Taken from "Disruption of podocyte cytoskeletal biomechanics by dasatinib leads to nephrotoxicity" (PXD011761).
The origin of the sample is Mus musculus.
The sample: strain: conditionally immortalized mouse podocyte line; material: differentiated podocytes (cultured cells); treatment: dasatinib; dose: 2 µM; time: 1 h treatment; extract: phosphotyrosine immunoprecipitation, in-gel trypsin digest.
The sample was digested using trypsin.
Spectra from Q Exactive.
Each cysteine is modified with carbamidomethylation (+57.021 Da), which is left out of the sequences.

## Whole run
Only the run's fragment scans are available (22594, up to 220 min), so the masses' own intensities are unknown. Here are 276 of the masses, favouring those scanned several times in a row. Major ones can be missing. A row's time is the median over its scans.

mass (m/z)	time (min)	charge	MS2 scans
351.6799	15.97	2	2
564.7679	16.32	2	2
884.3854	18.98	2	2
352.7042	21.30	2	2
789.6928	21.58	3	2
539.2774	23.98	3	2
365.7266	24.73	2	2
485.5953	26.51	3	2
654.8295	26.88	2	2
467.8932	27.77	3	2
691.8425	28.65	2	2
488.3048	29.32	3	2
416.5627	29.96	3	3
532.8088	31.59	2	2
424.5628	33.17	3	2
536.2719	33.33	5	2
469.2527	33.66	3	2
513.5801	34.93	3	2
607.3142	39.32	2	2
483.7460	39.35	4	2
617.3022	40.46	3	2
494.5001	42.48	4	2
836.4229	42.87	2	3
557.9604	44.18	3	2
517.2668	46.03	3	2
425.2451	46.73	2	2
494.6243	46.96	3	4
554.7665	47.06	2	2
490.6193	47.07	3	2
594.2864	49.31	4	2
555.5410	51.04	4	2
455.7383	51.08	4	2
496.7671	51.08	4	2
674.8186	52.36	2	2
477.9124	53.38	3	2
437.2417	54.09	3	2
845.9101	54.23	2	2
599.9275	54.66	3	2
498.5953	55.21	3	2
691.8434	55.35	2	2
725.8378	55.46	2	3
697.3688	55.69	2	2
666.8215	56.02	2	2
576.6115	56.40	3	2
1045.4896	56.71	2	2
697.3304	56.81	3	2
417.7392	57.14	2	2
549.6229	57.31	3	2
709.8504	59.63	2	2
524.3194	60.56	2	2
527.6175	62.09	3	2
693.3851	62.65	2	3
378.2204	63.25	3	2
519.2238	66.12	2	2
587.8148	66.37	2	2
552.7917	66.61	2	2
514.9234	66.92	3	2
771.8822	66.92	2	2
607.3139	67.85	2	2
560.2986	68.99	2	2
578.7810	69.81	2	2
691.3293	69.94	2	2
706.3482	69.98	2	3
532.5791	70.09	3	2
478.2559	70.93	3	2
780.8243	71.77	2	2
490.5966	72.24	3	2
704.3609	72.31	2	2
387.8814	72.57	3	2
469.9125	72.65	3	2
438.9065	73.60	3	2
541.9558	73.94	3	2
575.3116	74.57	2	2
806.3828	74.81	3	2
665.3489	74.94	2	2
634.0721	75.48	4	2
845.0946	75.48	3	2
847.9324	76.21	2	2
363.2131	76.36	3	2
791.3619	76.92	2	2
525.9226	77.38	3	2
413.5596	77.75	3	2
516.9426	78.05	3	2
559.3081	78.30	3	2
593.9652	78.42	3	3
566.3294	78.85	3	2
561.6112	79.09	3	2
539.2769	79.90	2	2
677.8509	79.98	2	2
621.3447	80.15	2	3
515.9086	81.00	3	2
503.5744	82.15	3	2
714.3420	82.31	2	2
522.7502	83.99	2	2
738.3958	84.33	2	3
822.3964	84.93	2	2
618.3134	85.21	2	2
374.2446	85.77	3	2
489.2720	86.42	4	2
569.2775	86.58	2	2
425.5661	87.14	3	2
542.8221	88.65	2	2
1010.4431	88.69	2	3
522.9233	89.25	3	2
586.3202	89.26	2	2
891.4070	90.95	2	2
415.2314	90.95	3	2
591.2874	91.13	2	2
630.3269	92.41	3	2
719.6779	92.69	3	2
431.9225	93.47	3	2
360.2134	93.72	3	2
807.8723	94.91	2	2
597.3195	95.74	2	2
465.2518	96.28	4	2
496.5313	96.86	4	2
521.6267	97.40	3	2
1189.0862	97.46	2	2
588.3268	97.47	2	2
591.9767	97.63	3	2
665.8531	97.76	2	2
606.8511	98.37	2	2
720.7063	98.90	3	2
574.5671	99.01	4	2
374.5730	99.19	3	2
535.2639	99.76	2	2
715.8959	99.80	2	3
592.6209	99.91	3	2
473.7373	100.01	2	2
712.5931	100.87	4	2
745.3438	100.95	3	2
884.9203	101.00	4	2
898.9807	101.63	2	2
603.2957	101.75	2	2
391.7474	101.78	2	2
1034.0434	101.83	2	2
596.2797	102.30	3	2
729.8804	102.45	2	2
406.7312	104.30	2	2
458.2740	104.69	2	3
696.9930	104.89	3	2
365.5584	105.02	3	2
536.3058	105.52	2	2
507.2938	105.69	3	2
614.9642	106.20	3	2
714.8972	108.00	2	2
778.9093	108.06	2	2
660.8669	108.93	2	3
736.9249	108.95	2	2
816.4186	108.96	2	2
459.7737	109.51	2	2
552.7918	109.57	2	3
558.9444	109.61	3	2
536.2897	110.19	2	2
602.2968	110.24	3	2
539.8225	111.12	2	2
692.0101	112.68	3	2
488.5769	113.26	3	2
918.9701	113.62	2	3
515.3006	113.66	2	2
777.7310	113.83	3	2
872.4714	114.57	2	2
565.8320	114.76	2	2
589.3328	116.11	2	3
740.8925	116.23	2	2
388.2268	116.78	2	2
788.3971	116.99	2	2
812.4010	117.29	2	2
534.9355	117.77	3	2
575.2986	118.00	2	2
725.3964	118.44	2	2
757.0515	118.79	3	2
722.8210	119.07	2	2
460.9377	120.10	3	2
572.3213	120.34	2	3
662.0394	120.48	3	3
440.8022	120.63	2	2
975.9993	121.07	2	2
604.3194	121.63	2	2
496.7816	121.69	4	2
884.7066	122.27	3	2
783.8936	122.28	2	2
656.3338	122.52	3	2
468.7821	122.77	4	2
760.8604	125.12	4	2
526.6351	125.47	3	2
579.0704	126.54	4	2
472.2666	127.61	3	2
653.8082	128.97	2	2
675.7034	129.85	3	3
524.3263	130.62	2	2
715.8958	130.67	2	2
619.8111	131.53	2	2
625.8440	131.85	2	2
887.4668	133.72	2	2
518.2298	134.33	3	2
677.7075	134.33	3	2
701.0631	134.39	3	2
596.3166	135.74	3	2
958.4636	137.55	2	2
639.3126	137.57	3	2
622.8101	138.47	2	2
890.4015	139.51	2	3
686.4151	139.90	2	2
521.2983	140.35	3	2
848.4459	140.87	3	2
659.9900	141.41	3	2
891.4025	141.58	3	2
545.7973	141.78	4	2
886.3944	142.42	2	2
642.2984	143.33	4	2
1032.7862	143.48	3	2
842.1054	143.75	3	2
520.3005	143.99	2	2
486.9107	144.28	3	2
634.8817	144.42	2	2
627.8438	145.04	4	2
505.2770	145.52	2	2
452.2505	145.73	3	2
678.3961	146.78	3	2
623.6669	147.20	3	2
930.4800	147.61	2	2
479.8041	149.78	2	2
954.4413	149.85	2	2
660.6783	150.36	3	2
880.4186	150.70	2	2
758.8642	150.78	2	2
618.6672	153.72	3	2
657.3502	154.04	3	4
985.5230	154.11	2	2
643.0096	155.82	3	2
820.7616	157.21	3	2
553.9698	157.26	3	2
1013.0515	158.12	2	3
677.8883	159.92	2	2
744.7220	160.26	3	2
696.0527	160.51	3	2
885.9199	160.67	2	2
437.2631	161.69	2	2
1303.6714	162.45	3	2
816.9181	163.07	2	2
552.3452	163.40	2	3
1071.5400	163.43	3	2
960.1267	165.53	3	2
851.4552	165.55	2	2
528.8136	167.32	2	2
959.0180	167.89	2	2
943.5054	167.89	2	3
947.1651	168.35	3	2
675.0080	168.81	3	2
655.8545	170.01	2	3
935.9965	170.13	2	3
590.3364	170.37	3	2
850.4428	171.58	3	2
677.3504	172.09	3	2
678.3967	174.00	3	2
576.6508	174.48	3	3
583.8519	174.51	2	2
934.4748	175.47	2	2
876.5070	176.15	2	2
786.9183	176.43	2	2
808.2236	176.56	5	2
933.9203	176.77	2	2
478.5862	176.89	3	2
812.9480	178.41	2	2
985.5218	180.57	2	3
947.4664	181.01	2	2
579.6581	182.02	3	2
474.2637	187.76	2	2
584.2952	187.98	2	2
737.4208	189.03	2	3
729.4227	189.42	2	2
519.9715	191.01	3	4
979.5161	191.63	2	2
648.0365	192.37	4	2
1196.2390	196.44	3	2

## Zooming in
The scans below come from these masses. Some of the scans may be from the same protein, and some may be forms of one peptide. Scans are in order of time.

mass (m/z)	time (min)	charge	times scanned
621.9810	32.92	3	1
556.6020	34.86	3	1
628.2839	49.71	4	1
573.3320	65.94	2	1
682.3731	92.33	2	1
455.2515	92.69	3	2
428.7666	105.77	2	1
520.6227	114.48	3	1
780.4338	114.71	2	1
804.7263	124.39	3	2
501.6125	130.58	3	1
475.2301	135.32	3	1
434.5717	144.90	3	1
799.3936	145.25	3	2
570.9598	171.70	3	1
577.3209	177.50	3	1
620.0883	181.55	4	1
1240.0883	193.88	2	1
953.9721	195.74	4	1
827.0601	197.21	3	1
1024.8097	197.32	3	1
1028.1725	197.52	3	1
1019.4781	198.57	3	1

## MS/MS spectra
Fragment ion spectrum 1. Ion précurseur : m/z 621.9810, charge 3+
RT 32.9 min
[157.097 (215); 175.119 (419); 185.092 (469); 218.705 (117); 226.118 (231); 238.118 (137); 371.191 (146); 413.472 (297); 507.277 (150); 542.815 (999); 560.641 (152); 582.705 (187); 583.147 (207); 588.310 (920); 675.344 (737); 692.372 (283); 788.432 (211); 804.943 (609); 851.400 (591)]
Peak identities: 175.119 is y1 | 588.310 is y6 | 675.344 is y7 | 788.432 is y8 | 507.277 is y10²⁺ | 371.191 is b3 | 851.400 is b7 | 157.097 is internal-SP-CO | 185.092 is internal-SP | 226.118 is internal-QP
Best match: LEQHSQQPQLSPATSGR
Confidence: good, 90%
Could also be: none

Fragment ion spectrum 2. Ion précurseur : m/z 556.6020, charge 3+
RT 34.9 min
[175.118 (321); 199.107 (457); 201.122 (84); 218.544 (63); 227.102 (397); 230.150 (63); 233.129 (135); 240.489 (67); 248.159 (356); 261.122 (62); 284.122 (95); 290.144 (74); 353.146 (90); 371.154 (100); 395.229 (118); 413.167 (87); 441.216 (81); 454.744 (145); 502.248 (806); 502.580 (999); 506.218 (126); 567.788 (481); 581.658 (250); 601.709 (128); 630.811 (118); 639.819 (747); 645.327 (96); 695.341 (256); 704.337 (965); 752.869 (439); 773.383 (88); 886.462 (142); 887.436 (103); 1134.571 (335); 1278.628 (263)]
Peak identities: 248.159 is y2 | 395.229 is y3 | 454.744 is y7²⁺ | 1134.571 is y9 | 567.788 is y9²⁺ | 1278.628 is y11 | 639.819 is y11²⁺ | 704.337 is y12²⁺ | 752.869 is y13²⁺ | 502.248 is y13³⁺ | 261.122 is b2 | 230.150 is y2-H2O | 630.811 is y11-H2O²⁺ | 695.341 is y12-H2O²⁺ | 233.129 is a2 | 199.107 is internal-PE-CO | 227.102 is internal-PE | 284.122 is internal-PEG | 371.154 is internal-PEGS | 502.580 is y13³⁺ M+1
Best match: YPEGSPEEREVFTK
Confidence: firm, 99%
Could also be: none

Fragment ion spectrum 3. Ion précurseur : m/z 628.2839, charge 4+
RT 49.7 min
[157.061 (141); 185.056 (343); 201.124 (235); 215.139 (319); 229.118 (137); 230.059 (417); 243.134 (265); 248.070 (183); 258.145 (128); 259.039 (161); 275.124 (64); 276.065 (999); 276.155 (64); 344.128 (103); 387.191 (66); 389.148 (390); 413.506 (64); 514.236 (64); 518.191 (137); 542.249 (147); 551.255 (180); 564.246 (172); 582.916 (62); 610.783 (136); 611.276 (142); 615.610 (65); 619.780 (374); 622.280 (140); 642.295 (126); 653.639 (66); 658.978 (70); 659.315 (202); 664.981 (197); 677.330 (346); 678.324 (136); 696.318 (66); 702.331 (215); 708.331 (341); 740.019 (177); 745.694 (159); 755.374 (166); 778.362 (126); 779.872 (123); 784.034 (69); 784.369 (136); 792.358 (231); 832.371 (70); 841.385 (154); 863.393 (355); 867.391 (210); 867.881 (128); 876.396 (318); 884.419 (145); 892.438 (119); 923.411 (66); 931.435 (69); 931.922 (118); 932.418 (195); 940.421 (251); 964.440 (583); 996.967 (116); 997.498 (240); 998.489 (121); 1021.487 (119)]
Peak identities: 276.155 is y2 | 564.246 is y4 | 677.330 is y5 | 792.358 is y6 | 863.393 is y7 | 964.440 is y8 | 551.255 is y9²⁺ | 619.780 is y10²⁺ | 876.396 is y15²⁺ | 940.421 is y16²⁺ | 996.967 is y17²⁺ | 664.981 is y17³⁺ | 745.694 is y19³⁺ | 784.034 is y20³⁺ | 276.065 is b2 | 389.148 is b3 | 518.191 is b4 | 258.145 is y2-H2O | 387.191 is y3-NH3 | 659.315 is y5-H2O | 542.249 is y9-H2O²⁺ | 610.783 is y10-H2O²⁺ | 832.371 is y14-NH3²⁺ | 867.391 is y15-H2O²⁺ | 867.881 is y15-NH3²⁺ | 248.070 is a2 | 201.124 is internal-DL-CO | 215.139 is internal-LE-CO | 229.118 is internal-DL | 243.134 is internal-LE | 275.124 is internal-HH | 784.369 is y20³⁺ M+1
Best match: CDLEIQANGRDHHTADLCQEK
Confidence: firm, 99%
Could also be: none

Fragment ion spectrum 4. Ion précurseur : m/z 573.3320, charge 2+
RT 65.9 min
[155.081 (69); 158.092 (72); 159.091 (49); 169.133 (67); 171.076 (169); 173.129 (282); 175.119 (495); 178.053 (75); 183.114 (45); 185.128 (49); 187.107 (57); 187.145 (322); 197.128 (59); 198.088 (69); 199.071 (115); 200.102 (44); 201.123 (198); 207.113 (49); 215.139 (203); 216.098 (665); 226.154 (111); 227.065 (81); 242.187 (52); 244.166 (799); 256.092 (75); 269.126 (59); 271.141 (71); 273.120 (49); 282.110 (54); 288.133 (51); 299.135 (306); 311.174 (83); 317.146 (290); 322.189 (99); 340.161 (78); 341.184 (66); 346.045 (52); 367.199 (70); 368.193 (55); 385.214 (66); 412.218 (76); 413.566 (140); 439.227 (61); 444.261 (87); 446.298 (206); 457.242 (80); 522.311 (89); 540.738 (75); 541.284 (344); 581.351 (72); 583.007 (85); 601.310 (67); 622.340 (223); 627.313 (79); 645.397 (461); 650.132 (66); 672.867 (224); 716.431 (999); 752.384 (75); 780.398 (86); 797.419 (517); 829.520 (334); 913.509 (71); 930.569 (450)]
Peak identities: 446.298 is y4 | 645.397 is y6 | 716.431 is y7 | 829.520 is y8 | 930.569 is y9 | 216.098 is b2 | 317.146 is b3 | 242.187 is y2-H2O | 198.088 is b2-H2O | 199.071 is b2-NH3 | 299.135 is b3-H2O | 412.218 is b4-H2O | 271.141 is internal-AAQ
Best match: TNTLAAQSVIK
Confidence: firm, 99%
Could also be: none

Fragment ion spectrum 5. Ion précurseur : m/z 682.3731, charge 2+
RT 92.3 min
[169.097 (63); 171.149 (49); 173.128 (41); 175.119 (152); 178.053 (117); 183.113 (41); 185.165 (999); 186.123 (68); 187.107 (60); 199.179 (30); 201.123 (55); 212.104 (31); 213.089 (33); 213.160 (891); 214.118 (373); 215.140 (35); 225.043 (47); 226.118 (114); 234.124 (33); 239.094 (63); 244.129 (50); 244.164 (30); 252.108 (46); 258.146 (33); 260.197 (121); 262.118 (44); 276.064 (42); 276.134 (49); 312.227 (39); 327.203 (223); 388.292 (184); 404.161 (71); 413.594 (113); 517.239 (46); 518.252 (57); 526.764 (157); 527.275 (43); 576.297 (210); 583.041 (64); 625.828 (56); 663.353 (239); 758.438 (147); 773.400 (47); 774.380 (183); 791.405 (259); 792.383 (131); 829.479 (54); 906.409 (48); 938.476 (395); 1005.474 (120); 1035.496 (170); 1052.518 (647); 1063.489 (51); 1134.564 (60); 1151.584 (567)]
Peak identities: 260.197 is y2 | 388.292 is y3 | 663.353 is y5 | 791.405 is y6 | 938.476 is y7 | 1052.518 is y8 | 526.764 is y8²⁺ | 1151.584 is y9 | 576.297 is y9²⁺ | 625.828 is y10²⁺ | 213.160 is b2 | 312.227 is b3 | 773.400 is y6-H2O | 774.380 is y6-NH3 | 1035.496 is y8-NH3 | 518.252 is y8-NH3²⁺ | 1134.564 is y9-NH3 | 185.165 is a2 | 186.123 is internal-VN-CO | 214.118 is internal-VN | 234.124 is internal-NF-CO | 244.129 is internal-DK | 262.118 is internal-NF | 276.064 is internal-CD | 276.134 is internal-FQ | 404.161 is internal-CDK
Best match: LVVNFQCDKLK
Confidence: firm, 99%
Could also be: none

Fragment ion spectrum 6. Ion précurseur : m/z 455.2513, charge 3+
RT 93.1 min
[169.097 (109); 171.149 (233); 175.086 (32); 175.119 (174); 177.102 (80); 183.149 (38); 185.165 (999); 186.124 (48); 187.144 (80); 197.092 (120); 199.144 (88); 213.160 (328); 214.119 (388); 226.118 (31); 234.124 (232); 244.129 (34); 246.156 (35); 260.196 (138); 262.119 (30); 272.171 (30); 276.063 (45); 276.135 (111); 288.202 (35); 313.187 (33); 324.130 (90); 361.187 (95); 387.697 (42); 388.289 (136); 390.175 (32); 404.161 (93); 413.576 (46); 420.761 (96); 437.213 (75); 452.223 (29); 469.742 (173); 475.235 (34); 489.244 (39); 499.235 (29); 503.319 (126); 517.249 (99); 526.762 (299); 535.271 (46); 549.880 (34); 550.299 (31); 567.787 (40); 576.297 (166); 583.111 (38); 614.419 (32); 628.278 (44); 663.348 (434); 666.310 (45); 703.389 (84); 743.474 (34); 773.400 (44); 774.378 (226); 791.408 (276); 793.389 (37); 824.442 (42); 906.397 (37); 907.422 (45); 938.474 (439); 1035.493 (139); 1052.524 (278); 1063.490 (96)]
Same neutral mass as scan 5, in a different charge state. Recurring here: that scan's y2, y3, y5, y6, y7, y8, y8²⁺ and y9²⁺.
Peak identities: 260.196 is y2 | 388.289 is y3 | 503.319 is y4 | 663.348 is y5 | 791.408 is y6 | 938.474 is y7 | 469.742 is y7²⁺ | 1052.524 is y8 | 526.762 is y8²⁺ | 576.297 is y9²⁺ | 213.160 is b2 | 773.400 is y6-H2O | 774.378 is y6-NH3 | 387.697 is y6-NH3²⁺ | 1035.493 is y8-NH3 | 567.787 is y9-NH3²⁺ | 185.165 is a2 | 171.149 is internal-VV-CO | 186.124 is internal-VN-CO | 199.144 is internal-VV | 214.119 is internal-VN | 234.124 is internal-NF-CO | 244.129 is internal-DK | 262.119 is internal-NF | 276.063 is internal-CD | 276.135 is internal-FQ | 313.187 is internal-VVN | 361.187 is internal-VNF | 390.175 is internal-NFQ | 404.161 is internal-CDK | 489.244 is internal-VNFQ
Best match: LVVNFQCDKLK
Confidence: firm, 99%
Could also be: none

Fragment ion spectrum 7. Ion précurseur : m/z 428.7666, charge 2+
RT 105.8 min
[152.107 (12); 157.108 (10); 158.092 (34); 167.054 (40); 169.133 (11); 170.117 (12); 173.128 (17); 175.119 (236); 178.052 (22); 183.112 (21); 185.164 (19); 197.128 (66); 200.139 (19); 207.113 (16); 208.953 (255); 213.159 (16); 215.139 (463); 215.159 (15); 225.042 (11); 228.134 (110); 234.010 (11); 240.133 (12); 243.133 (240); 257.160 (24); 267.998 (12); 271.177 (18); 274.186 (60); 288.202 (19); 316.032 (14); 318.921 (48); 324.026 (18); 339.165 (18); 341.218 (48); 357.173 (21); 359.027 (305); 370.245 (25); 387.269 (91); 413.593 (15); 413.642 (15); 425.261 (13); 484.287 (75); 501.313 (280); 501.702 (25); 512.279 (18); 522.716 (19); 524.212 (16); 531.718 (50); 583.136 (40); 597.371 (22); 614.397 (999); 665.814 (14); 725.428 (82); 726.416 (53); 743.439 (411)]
Peak identities: 175.119 is y1 | 274.186 is y2 | 387.269 is y3 | 501.313 is y4 | 614.397 is y5 | 743.439 is y6 | 243.133 is b2 | 157.108 is y1-H2O | 158.092 is y1-NH3 | 257.160 is y2-NH3 | 370.245 is y3-NH3 | 484.287 is y4-NH3 | 597.371 is y5-NH3 | 725.428 is y6-H2O | 726.416 is y6-NH3 | 215.139 is a2 | 185.164 is internal-LV-CO | 200.139 is internal-LN-CO | 213.159 is internal-LV | 228.134 is internal-LN | 339.165 is internal-ELN-H2O | 341.218 is internal-LNL | 357.173 is internal-ELN
Best match: LELNLVR
Confidence: firm, 99%
Could also be: none

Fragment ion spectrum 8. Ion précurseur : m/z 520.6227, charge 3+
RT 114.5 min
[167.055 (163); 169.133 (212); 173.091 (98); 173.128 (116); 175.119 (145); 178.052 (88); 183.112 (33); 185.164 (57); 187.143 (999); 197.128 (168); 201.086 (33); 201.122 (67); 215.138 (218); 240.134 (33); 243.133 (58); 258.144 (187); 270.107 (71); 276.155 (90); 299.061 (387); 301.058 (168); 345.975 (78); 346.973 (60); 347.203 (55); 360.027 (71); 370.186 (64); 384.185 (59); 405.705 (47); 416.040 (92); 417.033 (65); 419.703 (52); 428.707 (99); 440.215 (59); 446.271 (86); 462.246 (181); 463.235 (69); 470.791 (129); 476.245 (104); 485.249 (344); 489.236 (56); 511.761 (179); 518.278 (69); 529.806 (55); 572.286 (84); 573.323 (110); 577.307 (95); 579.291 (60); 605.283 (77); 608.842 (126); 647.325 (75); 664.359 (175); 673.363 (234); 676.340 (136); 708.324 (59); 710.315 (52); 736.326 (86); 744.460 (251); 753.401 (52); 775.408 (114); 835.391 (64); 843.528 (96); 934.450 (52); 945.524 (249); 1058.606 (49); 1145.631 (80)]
Peak identities: 276.155 is y2 | 518.278 is y4 | 647.325 is y5 | 775.408 is y6 | 945.524 is y8 | 1058.606 is y9 | 529.806 is y9²⁺ | 1145.631 is y10 | 573.323 is y10²⁺ | 608.842 is y11²⁺ | 673.363 is y12²⁺ | 215.138 is b2 | 258.144 is y2-H2O | 664.359 is y12-H2O²⁺ | 197.128 is b2-H2O | 187.143 is a2
Best match: TLEASLGLKEIEEK
Confidence: firm, 99%
Could also be: none

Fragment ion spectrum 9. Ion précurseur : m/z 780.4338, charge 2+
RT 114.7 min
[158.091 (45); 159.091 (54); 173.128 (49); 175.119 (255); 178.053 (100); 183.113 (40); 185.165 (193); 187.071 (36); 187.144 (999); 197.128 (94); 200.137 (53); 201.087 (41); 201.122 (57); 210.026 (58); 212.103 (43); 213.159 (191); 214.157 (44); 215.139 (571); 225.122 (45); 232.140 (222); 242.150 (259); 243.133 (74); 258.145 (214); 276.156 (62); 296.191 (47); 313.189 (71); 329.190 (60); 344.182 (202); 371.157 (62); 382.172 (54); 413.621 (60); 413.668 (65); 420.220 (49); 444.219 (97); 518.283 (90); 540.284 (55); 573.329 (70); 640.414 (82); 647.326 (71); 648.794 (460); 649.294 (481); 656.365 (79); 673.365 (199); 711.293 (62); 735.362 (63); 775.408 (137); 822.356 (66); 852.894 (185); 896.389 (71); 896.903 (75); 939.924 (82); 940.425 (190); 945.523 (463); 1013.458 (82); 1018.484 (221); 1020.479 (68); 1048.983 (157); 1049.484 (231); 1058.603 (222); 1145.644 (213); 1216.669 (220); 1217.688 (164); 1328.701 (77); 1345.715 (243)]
Same neutral mass as scan 8, in a different charge state and at about the same time. Shared peaks include that scan's y4, y5, y6, y8, y9, y10, y10²⁺ and y12²⁺.
Peak identities: 276.156 is y2 | 518.283 is y4 | 647.326 is y5 | 775.408 is y6 | 945.523 is y8 | 1058.603 is y9 | 1145.644 is y10 | 573.329 is y10²⁺ | 1216.669 is y11 | 1345.715 is y12 | 673.365 is y12²⁺ | 215.139 is b2 | 344.182 is b3 | 258.145 is y2-H2O | 1328.701 is y12-NH3 | 197.128 is b2-H2O | 187.144 is a2 | 173.128 is internal-SL-CO | 183.113 is internal-SL-H2O | 201.087 is internal-EA | 201.122 is internal-SL | 225.122 is internal-LE-H2O | 243.133 is internal-LE
Best match: TLEASLGLKEIEEK
Confidence: good, 90%
Could also be: none

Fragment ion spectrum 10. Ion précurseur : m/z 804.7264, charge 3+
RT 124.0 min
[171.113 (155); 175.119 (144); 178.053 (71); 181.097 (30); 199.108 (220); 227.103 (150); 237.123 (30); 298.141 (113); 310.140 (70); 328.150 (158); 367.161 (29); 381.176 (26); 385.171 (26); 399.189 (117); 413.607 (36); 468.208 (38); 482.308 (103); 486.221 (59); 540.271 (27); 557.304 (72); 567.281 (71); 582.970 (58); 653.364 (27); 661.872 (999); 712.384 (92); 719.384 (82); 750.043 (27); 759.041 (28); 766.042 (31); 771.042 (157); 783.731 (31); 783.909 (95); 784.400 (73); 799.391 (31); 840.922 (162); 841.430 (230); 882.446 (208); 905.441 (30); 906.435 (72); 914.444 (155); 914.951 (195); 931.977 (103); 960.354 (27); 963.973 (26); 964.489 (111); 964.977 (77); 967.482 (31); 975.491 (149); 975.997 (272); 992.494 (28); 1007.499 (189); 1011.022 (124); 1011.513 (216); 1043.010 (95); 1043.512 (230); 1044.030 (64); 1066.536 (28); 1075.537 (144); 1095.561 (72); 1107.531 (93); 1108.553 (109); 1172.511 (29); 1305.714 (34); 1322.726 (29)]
Peak identities: 175.119 is y1 | 482.308 is y4 | 1322.726 is y11 | 661.872 is y11²⁺ | 719.384 is y12²⁺ | 783.909 is y13²⁺ | 840.922 is y14²⁺ | 914.444 is y15²⁺ | 963.973 is y16²⁺ | 1007.499 is y17²⁺ | 1043.010 is y18²⁺ | 1107.531 is y19²⁺ | 771.042 is y20³⁺ | 199.108 is b2 | 328.150 is b3 | 399.189 is b4 | 486.221 is b5 | 1095.561 is y9-NH3 | 1305.714 is y11-NH3 | 653.364 is y11-NH3²⁺ | 882.446 is y15-CH4SO²⁺ | 905.441 is y15-H2O²⁺ | 931.977 is y16-CH4SO²⁺ | 975.491 is y17-CH4SO²⁺ | 1075.537 is y19-CH4SO²⁺ | 181.097 is b2-H2O | 310.140 is b3-H2O | 381.176 is b4-H2O | 468.208 is b5-H2O | 567.281 is b6-H2O | 171.113 is a2 | 227.103 is internal-PE | 298.141 is internal-PEA | 385.171 is internal-PEAS | 841.430 is y14²⁺ M+1 | 914.951 is y15²⁺ M+1 | 975.997 is y17-CH4SO²⁺ M+1 | 1043.512 is y18²⁺ M+1
Best match: TPEASVM[+15.9949]NEDPISNLCRPPLR
Confidence: firm, 99%
Could also be: none

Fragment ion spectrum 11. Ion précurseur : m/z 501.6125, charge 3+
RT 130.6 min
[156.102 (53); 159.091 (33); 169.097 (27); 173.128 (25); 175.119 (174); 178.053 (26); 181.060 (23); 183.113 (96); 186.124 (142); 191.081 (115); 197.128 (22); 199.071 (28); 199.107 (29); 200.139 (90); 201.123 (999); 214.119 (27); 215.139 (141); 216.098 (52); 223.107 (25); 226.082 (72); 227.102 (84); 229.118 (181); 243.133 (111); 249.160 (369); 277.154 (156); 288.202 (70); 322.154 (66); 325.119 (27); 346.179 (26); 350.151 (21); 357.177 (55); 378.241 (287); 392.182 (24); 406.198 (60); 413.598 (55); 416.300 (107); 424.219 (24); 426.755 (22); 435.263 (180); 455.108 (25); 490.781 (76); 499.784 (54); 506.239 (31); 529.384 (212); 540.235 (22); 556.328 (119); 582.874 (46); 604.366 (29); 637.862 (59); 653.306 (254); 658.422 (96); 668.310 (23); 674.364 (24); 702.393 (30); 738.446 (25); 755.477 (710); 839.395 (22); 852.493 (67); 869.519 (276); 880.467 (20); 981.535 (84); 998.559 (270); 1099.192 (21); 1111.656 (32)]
Peak identities: 175.119 is y1 | 288.202 is y2 | 416.300 is y3 | 529.384 is y4 | 658.422 is y5 | 755.477 is y6 | 378.241 is y6²⁺ | 869.519 is y7 | 435.263 is y7²⁺ | 998.559 is y8 | 499.784 is y8²⁺ | 1111.656 is y9 | 556.328 is y9²⁺ | 637.862 is y10²⁺ | 229.118 is b2 | 392.182 is b3 | 200.139 is y3-NH3²⁺ | 738.446 is y6-NH3 | 852.493 is y7-NH3 | 426.755 is y7-NH3²⁺ | 981.535 is y8-NH3 | 490.781 is y8-H2O²⁺ | 201.123 is a2 | 199.107 is internal-PE-CO | 215.139 is internal-LE-CO | 227.102 is internal-PE | 243.133 is internal-LE | 249.160 is internal-LY-CO | 277.154 is internal-LY | 357.177 is internal-LEN | 406.198 is internal-YLE
Best match: DLYLENPEIKIR
Confidence: firm, 99%
Could also be: none

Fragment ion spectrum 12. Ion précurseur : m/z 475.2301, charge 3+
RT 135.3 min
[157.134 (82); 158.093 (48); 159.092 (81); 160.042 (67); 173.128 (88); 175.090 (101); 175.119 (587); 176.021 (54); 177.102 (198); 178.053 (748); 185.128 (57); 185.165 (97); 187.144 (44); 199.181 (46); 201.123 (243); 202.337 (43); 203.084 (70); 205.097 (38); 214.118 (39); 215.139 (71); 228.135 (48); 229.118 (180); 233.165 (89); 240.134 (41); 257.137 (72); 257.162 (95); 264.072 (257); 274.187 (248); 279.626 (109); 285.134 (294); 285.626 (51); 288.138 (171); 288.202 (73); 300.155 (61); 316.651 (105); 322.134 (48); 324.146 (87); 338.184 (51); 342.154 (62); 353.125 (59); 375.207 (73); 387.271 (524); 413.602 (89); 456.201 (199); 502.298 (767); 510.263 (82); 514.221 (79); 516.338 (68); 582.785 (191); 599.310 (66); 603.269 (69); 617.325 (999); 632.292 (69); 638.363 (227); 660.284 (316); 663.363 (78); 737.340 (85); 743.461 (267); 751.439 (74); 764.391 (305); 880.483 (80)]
Peak identities: 175.119 is y1 | 274.187 is y2 | 387.271 is y3 | 502.298 is y4 | 617.325 is y5 | 764.391 is y6 | 285.134 is b2 | 342.154 is b3 | 456.201 is b4 | 603.269 is b5 | 660.284 is b6 | 158.093 is y1-NH3 | 257.162 is y2-NH3 | 599.310 is y5-H2O | 324.146 is b3-H2O | 322.134 is b6-NH3²⁺ | 257.137 is a2 | 632.292 is a6 | 177.102 is internal-FG-CO | 201.123 is internal-DL-CO | 205.097 is internal-FG | 229.118 is internal-DL
Best match: FHGNFGFDDLVR
Confidence: firm, 99%
Could also be: none

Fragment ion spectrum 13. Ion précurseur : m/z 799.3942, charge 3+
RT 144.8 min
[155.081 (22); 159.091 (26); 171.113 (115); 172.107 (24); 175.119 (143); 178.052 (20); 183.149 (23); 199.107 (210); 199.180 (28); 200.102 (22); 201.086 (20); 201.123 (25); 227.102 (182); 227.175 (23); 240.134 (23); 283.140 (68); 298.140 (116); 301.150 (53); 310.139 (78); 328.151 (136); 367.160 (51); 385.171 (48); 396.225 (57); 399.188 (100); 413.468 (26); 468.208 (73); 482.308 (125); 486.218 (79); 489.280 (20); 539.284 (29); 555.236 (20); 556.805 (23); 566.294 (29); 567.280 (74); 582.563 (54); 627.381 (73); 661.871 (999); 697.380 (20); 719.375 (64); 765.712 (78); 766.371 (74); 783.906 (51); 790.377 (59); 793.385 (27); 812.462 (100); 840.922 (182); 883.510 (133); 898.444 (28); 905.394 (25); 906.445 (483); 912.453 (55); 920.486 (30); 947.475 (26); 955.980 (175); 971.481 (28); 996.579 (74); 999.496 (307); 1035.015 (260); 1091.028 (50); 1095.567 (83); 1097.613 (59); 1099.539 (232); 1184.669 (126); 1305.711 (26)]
Against scan 10, this peptide measures about 16.00 Da lighter. Shared peaks include scan 10's b3, b4, b5, y1, y4, y11²⁺, y13²⁺ and y14²⁺. Shifted by that mass, divided by the ion's charge: scan 10's y15²⁺ to 906.445, y16²⁺ to 955.980, y17²⁺ to 999.496, y18²⁺ to 1035.015, y19²⁺ to 1099.539.
Peak identities: 175.119 is y1 | 482.308 is y4 | 556.805 is y9²⁺ | 661.871 is y11²⁺ | 783.906 is y13²⁺ | 840.922 is y14²⁺ | 906.445 is y15²⁺ | 955.980 is y16²⁺ | 999.496 is y17²⁺ | 1035.015 is y18²⁺ | 1099.539 is y19²⁺ | 765.712 is y20³⁺ | 199.107 is b2 | 328.151 is b3 | 399.188 is b4 | 486.218 is b5 | 1095.567 is y9-NH3 | 1305.711 is y11-NH3 | 947.475 is y16-NH3²⁺ | 1091.028 is y19-NH3²⁺ | 310.139 is b3-H2O | 468.208 is b5-H2O | 567.280 is b6-H2O | 171.113 is a2 | 793.385 is precursor-H2O³⁺ | 201.086 is internal-EA | 201.123 is internal-IS | 227.102 is internal-PE | 298.140 is internal-PEA | 385.171 is internal-PEAS
Best match: TPEASVMNEDPISNLCRPPLR
Confidence: firm, 99%
Could also be: none

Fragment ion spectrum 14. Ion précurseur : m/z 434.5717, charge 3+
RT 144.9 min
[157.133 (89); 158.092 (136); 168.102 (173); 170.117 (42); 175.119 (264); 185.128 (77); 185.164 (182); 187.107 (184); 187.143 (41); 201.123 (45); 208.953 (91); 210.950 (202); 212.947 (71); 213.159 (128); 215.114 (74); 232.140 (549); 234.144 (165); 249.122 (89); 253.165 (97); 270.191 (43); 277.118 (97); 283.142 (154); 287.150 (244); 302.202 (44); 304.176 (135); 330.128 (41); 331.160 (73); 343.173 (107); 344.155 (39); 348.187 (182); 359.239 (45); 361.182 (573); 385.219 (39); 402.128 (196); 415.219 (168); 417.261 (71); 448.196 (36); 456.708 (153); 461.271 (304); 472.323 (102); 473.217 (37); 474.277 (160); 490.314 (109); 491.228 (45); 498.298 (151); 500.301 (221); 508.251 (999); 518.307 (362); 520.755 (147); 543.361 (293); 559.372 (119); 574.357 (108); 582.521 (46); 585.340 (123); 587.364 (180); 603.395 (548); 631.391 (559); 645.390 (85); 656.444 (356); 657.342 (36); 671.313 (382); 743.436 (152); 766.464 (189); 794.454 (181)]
Peak identities: 175.119 is y1 | 232.140 is y2 | 361.182 is y3 | 508.251 is y4 | 671.313 is y5 | 304.176 is b2 | 417.261 is b3 | 518.307 is b4 | 631.391 is b5 | 794.454 is b6 | 158.092 is y1-NH3 | 215.114 is y2-NH3 | 343.173 is y3-H2O | 344.155 is y3-NH3 | 491.228 is y4-NH3 | 287.150 is b2-NH3 | 500.301 is b4-H2O | 490.314 is a4 | 603.395 is a5 | 766.464 is a6 | 249.122 is internal-FE-CO | 270.191 is internal-RL | 277.118 is internal-FE
Best match: FRLTLYFEGR
Confidence: firm, 99%
Could also be: none

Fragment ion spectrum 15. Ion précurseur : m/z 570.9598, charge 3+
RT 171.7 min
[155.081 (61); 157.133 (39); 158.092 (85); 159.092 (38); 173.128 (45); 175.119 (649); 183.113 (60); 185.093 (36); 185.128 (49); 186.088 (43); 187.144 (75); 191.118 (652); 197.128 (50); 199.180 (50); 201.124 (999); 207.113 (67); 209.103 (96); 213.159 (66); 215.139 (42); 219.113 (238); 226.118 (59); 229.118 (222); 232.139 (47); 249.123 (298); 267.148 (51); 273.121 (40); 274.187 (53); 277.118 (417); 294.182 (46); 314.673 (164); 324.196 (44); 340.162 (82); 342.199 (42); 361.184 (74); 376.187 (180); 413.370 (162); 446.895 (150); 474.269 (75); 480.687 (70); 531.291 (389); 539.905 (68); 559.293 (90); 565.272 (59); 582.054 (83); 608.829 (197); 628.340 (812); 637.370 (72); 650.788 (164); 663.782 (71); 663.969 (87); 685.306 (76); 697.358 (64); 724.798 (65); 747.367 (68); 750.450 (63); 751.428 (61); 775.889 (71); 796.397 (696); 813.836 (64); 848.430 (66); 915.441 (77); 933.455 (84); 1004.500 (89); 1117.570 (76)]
Peak identities: 294.182 is y2 | 796.397 is y6 | 933.455 is y7 | 1004.500 is y8 | 1117.570 is y9 | 559.293 is y9²⁺ | 608.829 is y10²⁺ | 219.113 is b2 | 191.118 is a2 | 340.162 is internal-PQN | 342.199 is internal-EVL | 376.187 is internal-FEV
Best match: AFFEVLAHPQNYFK
Confidence: firm, 99%
Could also be: none

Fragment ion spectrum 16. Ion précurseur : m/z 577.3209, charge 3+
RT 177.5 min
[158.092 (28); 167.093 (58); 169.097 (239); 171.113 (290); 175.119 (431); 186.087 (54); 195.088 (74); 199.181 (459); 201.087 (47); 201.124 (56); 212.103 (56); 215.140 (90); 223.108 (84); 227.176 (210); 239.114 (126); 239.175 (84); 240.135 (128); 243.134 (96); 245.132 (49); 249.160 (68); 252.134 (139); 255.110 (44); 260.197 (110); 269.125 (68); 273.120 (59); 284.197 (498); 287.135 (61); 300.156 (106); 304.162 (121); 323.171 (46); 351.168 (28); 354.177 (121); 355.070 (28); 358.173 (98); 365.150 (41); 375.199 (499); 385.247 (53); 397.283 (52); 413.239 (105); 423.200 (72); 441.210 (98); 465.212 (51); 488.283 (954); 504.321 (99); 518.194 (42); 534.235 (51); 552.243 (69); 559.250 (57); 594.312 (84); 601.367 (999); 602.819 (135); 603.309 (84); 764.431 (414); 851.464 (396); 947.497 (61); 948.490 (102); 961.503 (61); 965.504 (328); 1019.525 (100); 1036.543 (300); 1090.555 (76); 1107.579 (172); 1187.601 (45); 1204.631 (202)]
Peak identities: 175.119 is y1 | 304.162 is y2 | 375.199 is y3 | 488.283 is y4 | 601.367 is y5 | 764.431 is y6 | 851.464 is y7 | 965.504 is y8 | 1036.543 is y9 | 1107.579 is y10 | 1204.631 is y11 | 602.819 is y11²⁺ | 171.113 is b2 | 284.197 is b3 | 397.283 is b4 | 158.092 is y1-NH3 | 287.135 is y2-NH3 | 358.173 is y3-NH3 | 947.497 is y8-H2O | 1019.525 is y9-NH3 | 1090.555 is y10-NH3 | 1187.601 is y11-NH3 | 594.312 is y11-NH3²⁺ | 169.097 is internal-PA | 186.087 is internal-AN | 199.181 is internal-LL-CO | 201.087 is internal-AE | 215.140 is internal-IE-CO | 227.176 is internal-LL | 240.135 is internal-PAA | 243.134 is internal-IE | 255.110 is internal-ANS-H2O | 273.120 is internal-ANS | 354.177 is internal-PAAN | 441.210 is internal-PAANS
Best match: GLLIEPAANSYLLAER
Confidence: firm, 99%
Could also be: none

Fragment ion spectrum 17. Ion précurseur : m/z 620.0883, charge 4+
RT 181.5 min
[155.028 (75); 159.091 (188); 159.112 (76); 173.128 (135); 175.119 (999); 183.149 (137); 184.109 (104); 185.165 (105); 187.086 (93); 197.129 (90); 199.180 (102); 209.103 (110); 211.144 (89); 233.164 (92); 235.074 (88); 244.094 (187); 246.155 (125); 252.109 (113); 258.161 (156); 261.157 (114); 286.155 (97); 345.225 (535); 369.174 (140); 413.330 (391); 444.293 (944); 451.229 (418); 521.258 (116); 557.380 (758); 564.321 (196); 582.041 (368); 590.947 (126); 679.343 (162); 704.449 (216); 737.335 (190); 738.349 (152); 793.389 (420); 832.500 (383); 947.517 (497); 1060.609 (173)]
Peak identities: 175.119 is y1 | 246.155 is y2 | 345.225 is y3 | 444.293 is y4 | 557.380 is y5 | 704.449 is y6 | 832.500 is y7 | 947.517 is y8 | 1060.609 is y9 | 286.155 is b2 | 737.335 is b6 | 369.174 is b6²⁺ | 258.161 is a2 | 183.149 is internal-PL-CO | 209.103 is internal-AH | 211.144 is internal-PL | 244.094 is internal-DQ | 252.109 is internal-HN | 159.091 is immonium W
Best match: VWEAHNPLVDKQIDQFLVVAR
Confidence: firm, 99%
Could also be: none

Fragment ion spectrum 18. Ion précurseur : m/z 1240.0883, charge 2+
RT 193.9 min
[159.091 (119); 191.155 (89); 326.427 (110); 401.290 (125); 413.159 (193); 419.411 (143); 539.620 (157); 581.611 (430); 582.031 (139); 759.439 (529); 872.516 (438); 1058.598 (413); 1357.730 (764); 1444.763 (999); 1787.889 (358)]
Peak identities: 401.290 is y3 | 759.439 is y7 | 872.516 is y8 | 1058.598 is y9 | 1357.730 is y12 | 1444.763 is y13 | 159.091 is immonium W
Best match: WDNNYGDGISPMAWIGSVDILR
Confidence: good, 90%
Could also be: none

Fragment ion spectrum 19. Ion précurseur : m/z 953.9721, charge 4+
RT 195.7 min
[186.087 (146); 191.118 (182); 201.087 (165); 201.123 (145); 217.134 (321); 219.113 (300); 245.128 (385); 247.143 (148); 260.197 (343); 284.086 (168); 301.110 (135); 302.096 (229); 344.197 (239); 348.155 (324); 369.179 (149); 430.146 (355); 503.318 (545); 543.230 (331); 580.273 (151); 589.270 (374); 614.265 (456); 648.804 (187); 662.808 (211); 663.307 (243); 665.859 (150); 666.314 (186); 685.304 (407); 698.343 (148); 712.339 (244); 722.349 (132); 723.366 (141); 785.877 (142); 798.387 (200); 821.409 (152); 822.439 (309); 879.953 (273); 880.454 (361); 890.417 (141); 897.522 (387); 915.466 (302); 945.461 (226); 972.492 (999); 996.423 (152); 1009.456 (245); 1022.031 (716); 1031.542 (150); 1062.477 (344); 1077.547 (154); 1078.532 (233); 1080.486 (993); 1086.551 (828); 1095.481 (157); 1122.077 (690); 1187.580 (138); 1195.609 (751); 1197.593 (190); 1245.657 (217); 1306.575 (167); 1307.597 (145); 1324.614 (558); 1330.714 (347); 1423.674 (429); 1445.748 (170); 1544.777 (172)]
Peak identities: 260.197 is y2 | 503.318 is y5 | 1031.542 is y9 | 1330.714 is y11 | 665.859 is y11²⁺ | 1445.748 is y12 | 723.366 is y12²⁺ | 822.439 is y14²⁺ | 879.953 is y15²⁺ | 915.466 is y16²⁺ | 972.492 is y17²⁺ | 1022.031 is y18²⁺ | 1086.551 is y19²⁺ | 1122.077 is y20²⁺ | 1195.609 is y21²⁺ | 302.096 is b3 | 1009.456 is b9 | 1080.486 is b10 | 589.270 is b11²⁺ | 1324.614 is b12 | 662.808 is b12²⁺ | 1423.674 is b13 | 712.339 is b13²⁺ | 785.877 is b14²⁺ | 1077.547 is y19-H2O²⁺ | 284.086 is b3-H2O | 1062.477 is b10-H2O | 580.273 is b11-H2O²⁺ | 1306.575 is b12-H2O | 1307.597 is b12-NH3 | 186.087 is internal-NA | 191.118 is internal-FA-CO | 201.087 is internal-AE | 201.123 is internal-LS | 217.134 is internal-PF-CO | 219.113 is internal-FA | 245.128 is internal-PF | 247.143 is internal-FV | 344.197 is internal-PFV | 348.155 is internal-FAE | 663.307 is b12²⁺ M+1 | 880.454 is y15²⁺ M+1
Best match: EGDLSTKYDAPFVFAEVNADVVDWIRQEDGSVLK
Confidence: firm, 99%
Could also be: none

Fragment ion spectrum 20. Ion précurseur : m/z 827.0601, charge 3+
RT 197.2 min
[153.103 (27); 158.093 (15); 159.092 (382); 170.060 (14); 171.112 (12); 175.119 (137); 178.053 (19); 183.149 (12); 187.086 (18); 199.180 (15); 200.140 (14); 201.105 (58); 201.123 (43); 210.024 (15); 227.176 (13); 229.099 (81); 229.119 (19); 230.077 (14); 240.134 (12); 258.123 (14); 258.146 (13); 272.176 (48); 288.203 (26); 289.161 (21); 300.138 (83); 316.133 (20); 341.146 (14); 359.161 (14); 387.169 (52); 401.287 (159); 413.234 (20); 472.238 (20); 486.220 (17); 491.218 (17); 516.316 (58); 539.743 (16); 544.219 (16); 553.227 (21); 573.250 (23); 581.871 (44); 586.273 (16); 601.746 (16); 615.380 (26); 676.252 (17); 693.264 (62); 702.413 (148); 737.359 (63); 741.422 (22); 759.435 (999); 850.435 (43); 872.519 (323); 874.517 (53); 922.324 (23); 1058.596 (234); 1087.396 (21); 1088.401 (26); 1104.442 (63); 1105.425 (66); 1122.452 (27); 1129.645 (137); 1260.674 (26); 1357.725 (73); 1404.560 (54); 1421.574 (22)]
The same neutral mass as scan 18, at another charge, but 3 min later. Recurring here: that scan's y3, y7, y8, y9 and y12.
Peak identities: 175.119 is y1 | 288.203 is y2 | 401.287 is y3 | 516.316 is y4 | 615.380 is y5 | 702.413 is y6 | 759.435 is y7 | 872.519 is y8 | 1058.596 is y9 | 1129.645 is y10 | 1260.674 is y11 | 1357.725 is y12 | 693.264 is b5 | 922.324 is b8 | 1122.452 is b10 | 1421.574 is b13 | 158.093 is y1-NH3 | 741.422 is y7-H2O | 1104.442 is b10-H2O | 1105.425 is b10-NH3 | 1404.560 is b13-NH3 | 171.112 is internal-GI | 199.180 is internal-IL-CO | 201.105 is internal-PM-CO | 201.123 is internal-IS | 227.176 is internal-IL | 229.099 is internal-PM | 229.119 is internal-DI | 230.077 is internal-DN | 240.134 is internal-GIS-H2O | 258.123 is internal-AW | 258.146 is internal-GIS | 300.138 is internal-PMA | 316.133 is internal-SPM | 387.169 is internal-SPMA | 159.092 is immonium W
Best match: WDNNYGDGISPMAWIGSVDILR
Confidence: firm, 99%
Could also be: none

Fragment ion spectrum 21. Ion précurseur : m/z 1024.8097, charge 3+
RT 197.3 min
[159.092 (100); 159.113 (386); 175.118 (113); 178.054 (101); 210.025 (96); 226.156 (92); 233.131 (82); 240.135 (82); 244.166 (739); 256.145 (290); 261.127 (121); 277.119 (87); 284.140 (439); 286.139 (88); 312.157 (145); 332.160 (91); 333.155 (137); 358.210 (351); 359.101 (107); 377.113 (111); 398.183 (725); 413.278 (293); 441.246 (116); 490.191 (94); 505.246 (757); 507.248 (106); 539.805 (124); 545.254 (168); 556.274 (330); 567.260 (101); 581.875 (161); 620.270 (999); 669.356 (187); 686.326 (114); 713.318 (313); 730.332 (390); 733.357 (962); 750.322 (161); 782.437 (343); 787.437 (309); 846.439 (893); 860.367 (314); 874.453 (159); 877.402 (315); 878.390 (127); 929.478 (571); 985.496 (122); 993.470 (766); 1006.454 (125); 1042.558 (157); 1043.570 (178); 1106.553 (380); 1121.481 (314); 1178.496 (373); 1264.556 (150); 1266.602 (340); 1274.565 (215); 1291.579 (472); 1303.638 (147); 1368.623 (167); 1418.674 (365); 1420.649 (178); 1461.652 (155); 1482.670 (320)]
Peak identities: 244.166 is y2 | 358.210 is y3 | 505.246 is y4 | 620.270 is y5 | 733.357 is y6 | 846.439 is y7 | 993.470 is y8 | 1106.553 is y9 | 1266.602 is y10 | 1482.670 is y12 | 226.156 is y2-H2O | 441.246 is y4-CH4SO | 556.274 is y5-CH4SO | 669.356 is y6-CH4SO | 782.437 is y7-CH4SO | 929.478 is y8-CH4SO | 1042.558 is y9-CH4SO | 1303.638 is y11-CH4SO | 1418.674 is y12-CH4SO | 567.260 is b5-NH3 | 159.113 is a2 | 286.139 is internal-DGI | 333.155 is internal-FGQ | 359.101 is internal-DTC-H2O | 377.113 is internal-DTC | 398.183 is internal-PWN | 545.254 is internal-PWNF | 730.332 is internal-PWNFGQ | 159.092 is immonium W | 1043.570 is y9-CH4SO M+1
Best match: SVPWNFGQFEDGILDTCLM[+15.9949]LLDM[+15.9949]NPK
Confidence: good, 90%
Could also be: none

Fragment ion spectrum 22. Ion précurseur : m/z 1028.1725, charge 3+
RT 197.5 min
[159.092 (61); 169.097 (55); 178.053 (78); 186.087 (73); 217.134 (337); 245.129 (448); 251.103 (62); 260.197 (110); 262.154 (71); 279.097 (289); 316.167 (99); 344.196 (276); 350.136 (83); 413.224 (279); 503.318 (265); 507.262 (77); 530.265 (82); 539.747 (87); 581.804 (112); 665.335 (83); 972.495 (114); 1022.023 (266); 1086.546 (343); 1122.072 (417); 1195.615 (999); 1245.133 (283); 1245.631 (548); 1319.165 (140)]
Against scan 19, the neutral mass is about 730.36 Da lighter. Recurring here: that scan's y2, y5, y17²⁺, y18²⁺, y19²⁺, y20²⁺ and y21²⁺. Moved by the same mass: scan 19's b9 to 279.097 (b2 here).
Peak identities: 260.197 is y2 | 503.318 is y5 | 972.495 is y17²⁺ | 1022.023 is y18²⁺ | 1086.546 is y19²⁺ | 1122.072 is y20²⁺ | 1195.615 is y21²⁺ | 1245.133 is y22²⁺ | 279.097 is b2 | 350.136 is b3 | 251.103 is a2 | 169.097 is internal-AP | 186.087 is internal-NA | 217.134 is internal-PF-CO | 245.129 is internal-PF | 316.167 is internal-APF | 344.196 is internal-PFV | 159.092 is immonium W | 1245.631 is y22²⁺ M+1
Best match: YDAPFVFAEVNADVVDWIRQEDGSVLK
Confidence: good, 90%
Could also be: none

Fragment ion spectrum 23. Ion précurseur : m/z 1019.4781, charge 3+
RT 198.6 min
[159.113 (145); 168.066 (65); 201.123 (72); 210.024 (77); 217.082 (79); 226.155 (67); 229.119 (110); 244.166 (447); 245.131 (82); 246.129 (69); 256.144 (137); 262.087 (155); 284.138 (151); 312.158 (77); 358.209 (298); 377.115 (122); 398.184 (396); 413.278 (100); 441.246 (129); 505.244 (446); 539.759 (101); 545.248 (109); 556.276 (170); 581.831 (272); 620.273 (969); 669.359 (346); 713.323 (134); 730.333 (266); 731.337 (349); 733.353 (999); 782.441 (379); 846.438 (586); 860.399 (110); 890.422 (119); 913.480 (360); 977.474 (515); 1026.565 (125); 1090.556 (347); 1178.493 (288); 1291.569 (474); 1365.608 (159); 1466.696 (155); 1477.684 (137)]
Relative to scan 21, the neutral mass is about 15.99 Da lighter. The peaks in common include that scan's y2, y3, y4, y5, y6 and y7. Shifted by that mass: scan 21's y8 to 977.474, y9 to 1090.556, y12 to 1466.696.
Peak identities: 244.166 is y2 | 358.209 is y3 | 505.244 is y4 | 620.273 is y5 | 733.353 is y6 | 846.438 is y7 | 977.474 is y8 | 1090.556 is y9 | 1466.696 is y12 | 731.337 is b6 | 1477.684 is b13 | 226.155 is y2-H2O | 441.246 is y4-CH4SO | 556.276 is y5-CH4SO | 669.359 is y6-CH4SO | 782.441 is y7-CH4SO | 913.480 is y8-CH4SO | 1026.565 is y9-CH4SO | 159.113 is a2 | 201.123 is internal-LD-CO | 217.082 is internal-DT | 229.119 is internal-LD | 245.131 is internal-LM | 256.144 is internal-PW-CO | 262.087 is internal-TC | 284.138 is internal-PW | 377.115 is internal-DTC | 398.184 is internal-PWN | 545.248 is internal-PWNF | 730.333 is internal-PWNFGQ
Best match: SVPWNFGQFEDGILDTCLMLLDM[+15.9949]NPK
Confidence: good, 90%
Could also be: none

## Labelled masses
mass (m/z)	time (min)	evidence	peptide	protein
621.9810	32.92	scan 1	LEQHSQQPQLSPATSGR	Tor1aip1
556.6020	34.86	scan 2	YPEGSPEEREVFTK	Tgm2
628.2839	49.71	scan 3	CDLEIQANGRDHHTADLCQEK	Tgm2
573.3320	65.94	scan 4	TNTLAAQSVIK	Use1
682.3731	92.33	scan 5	LVVNFQCDKLK	Tgm2
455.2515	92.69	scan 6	LVVNFQCDKLK	Tgm2
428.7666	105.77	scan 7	LELNLVR	Use1
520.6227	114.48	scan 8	TLEASLGLKEIEEK	Tor1aip1
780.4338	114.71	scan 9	TLEASLGLKEIEEK	Tor1aip1
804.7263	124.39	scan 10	TPEASVM[+15.9949]NEDPISNLCRPPLR	Tor1aip1
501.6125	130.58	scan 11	DLYLENPEIKIR	Tgm2
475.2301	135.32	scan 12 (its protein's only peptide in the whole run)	FHGNFGFDDLVR	Hax1 (rests on one peptide)
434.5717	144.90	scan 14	FRLTLYFEGR	Tgm2
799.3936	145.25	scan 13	TPEASVMNEDPISNLCRPPLR	Tor1aip1
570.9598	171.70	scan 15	AFFEVLAHPQNYFK	Scube3
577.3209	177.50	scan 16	GLLIEPAANSYLLAER	Tgm2
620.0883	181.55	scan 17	VWEAHNPLVDKQIDQFLVVAR	Mta1
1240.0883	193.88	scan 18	WDNNYGDGISPMAWIGSVDILR	Tgm2
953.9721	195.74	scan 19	EGDLSTKYDAPFVFAEVNADVVDWIRQEDGSVLK	Tgm2
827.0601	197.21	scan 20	WDNNYGDGISPMAWIGSVDILR	Tgm2
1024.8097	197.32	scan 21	SVPWNFGQFEDGILDTCLM[+15.9949]LLDM[+15.9949]NPK	Tgm2
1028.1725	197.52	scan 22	YDAPFVFAEVNADVVDWIRQEDGSVLK	Tgm2
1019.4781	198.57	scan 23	SVPWNFGQFEDGILDTCLMLLDM[+15.9949]NPK	Tgm2

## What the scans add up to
- Scans 1, 8, 9, 10 and 13: 3 peptides of Torsin-1A-interacting protein 1 (Tor1aip1, Q921T2). These scans cover residues 130-146, 180-200 and 530-543 of its 595 residues.
- Scans 2, 3, 5, 6, 11, 14, 16, 18, 19, 20, 21, 22 and 23: 10 peptides of Protein-glutamine gamma-glutamyltransferase 2 (Tgm2, P21981). These scans cover residues 10-30, 39-48, 177-202, 241-262, 381-414, 445-458, 564-591 and 663-673 of its 686 residues.
- Scans 4 and 7: 2 peptides of Vesicle transport protein USE1 (Use1, Q9CQ56). These scans cover residues 17-23 and 196-206 of its 270 residues.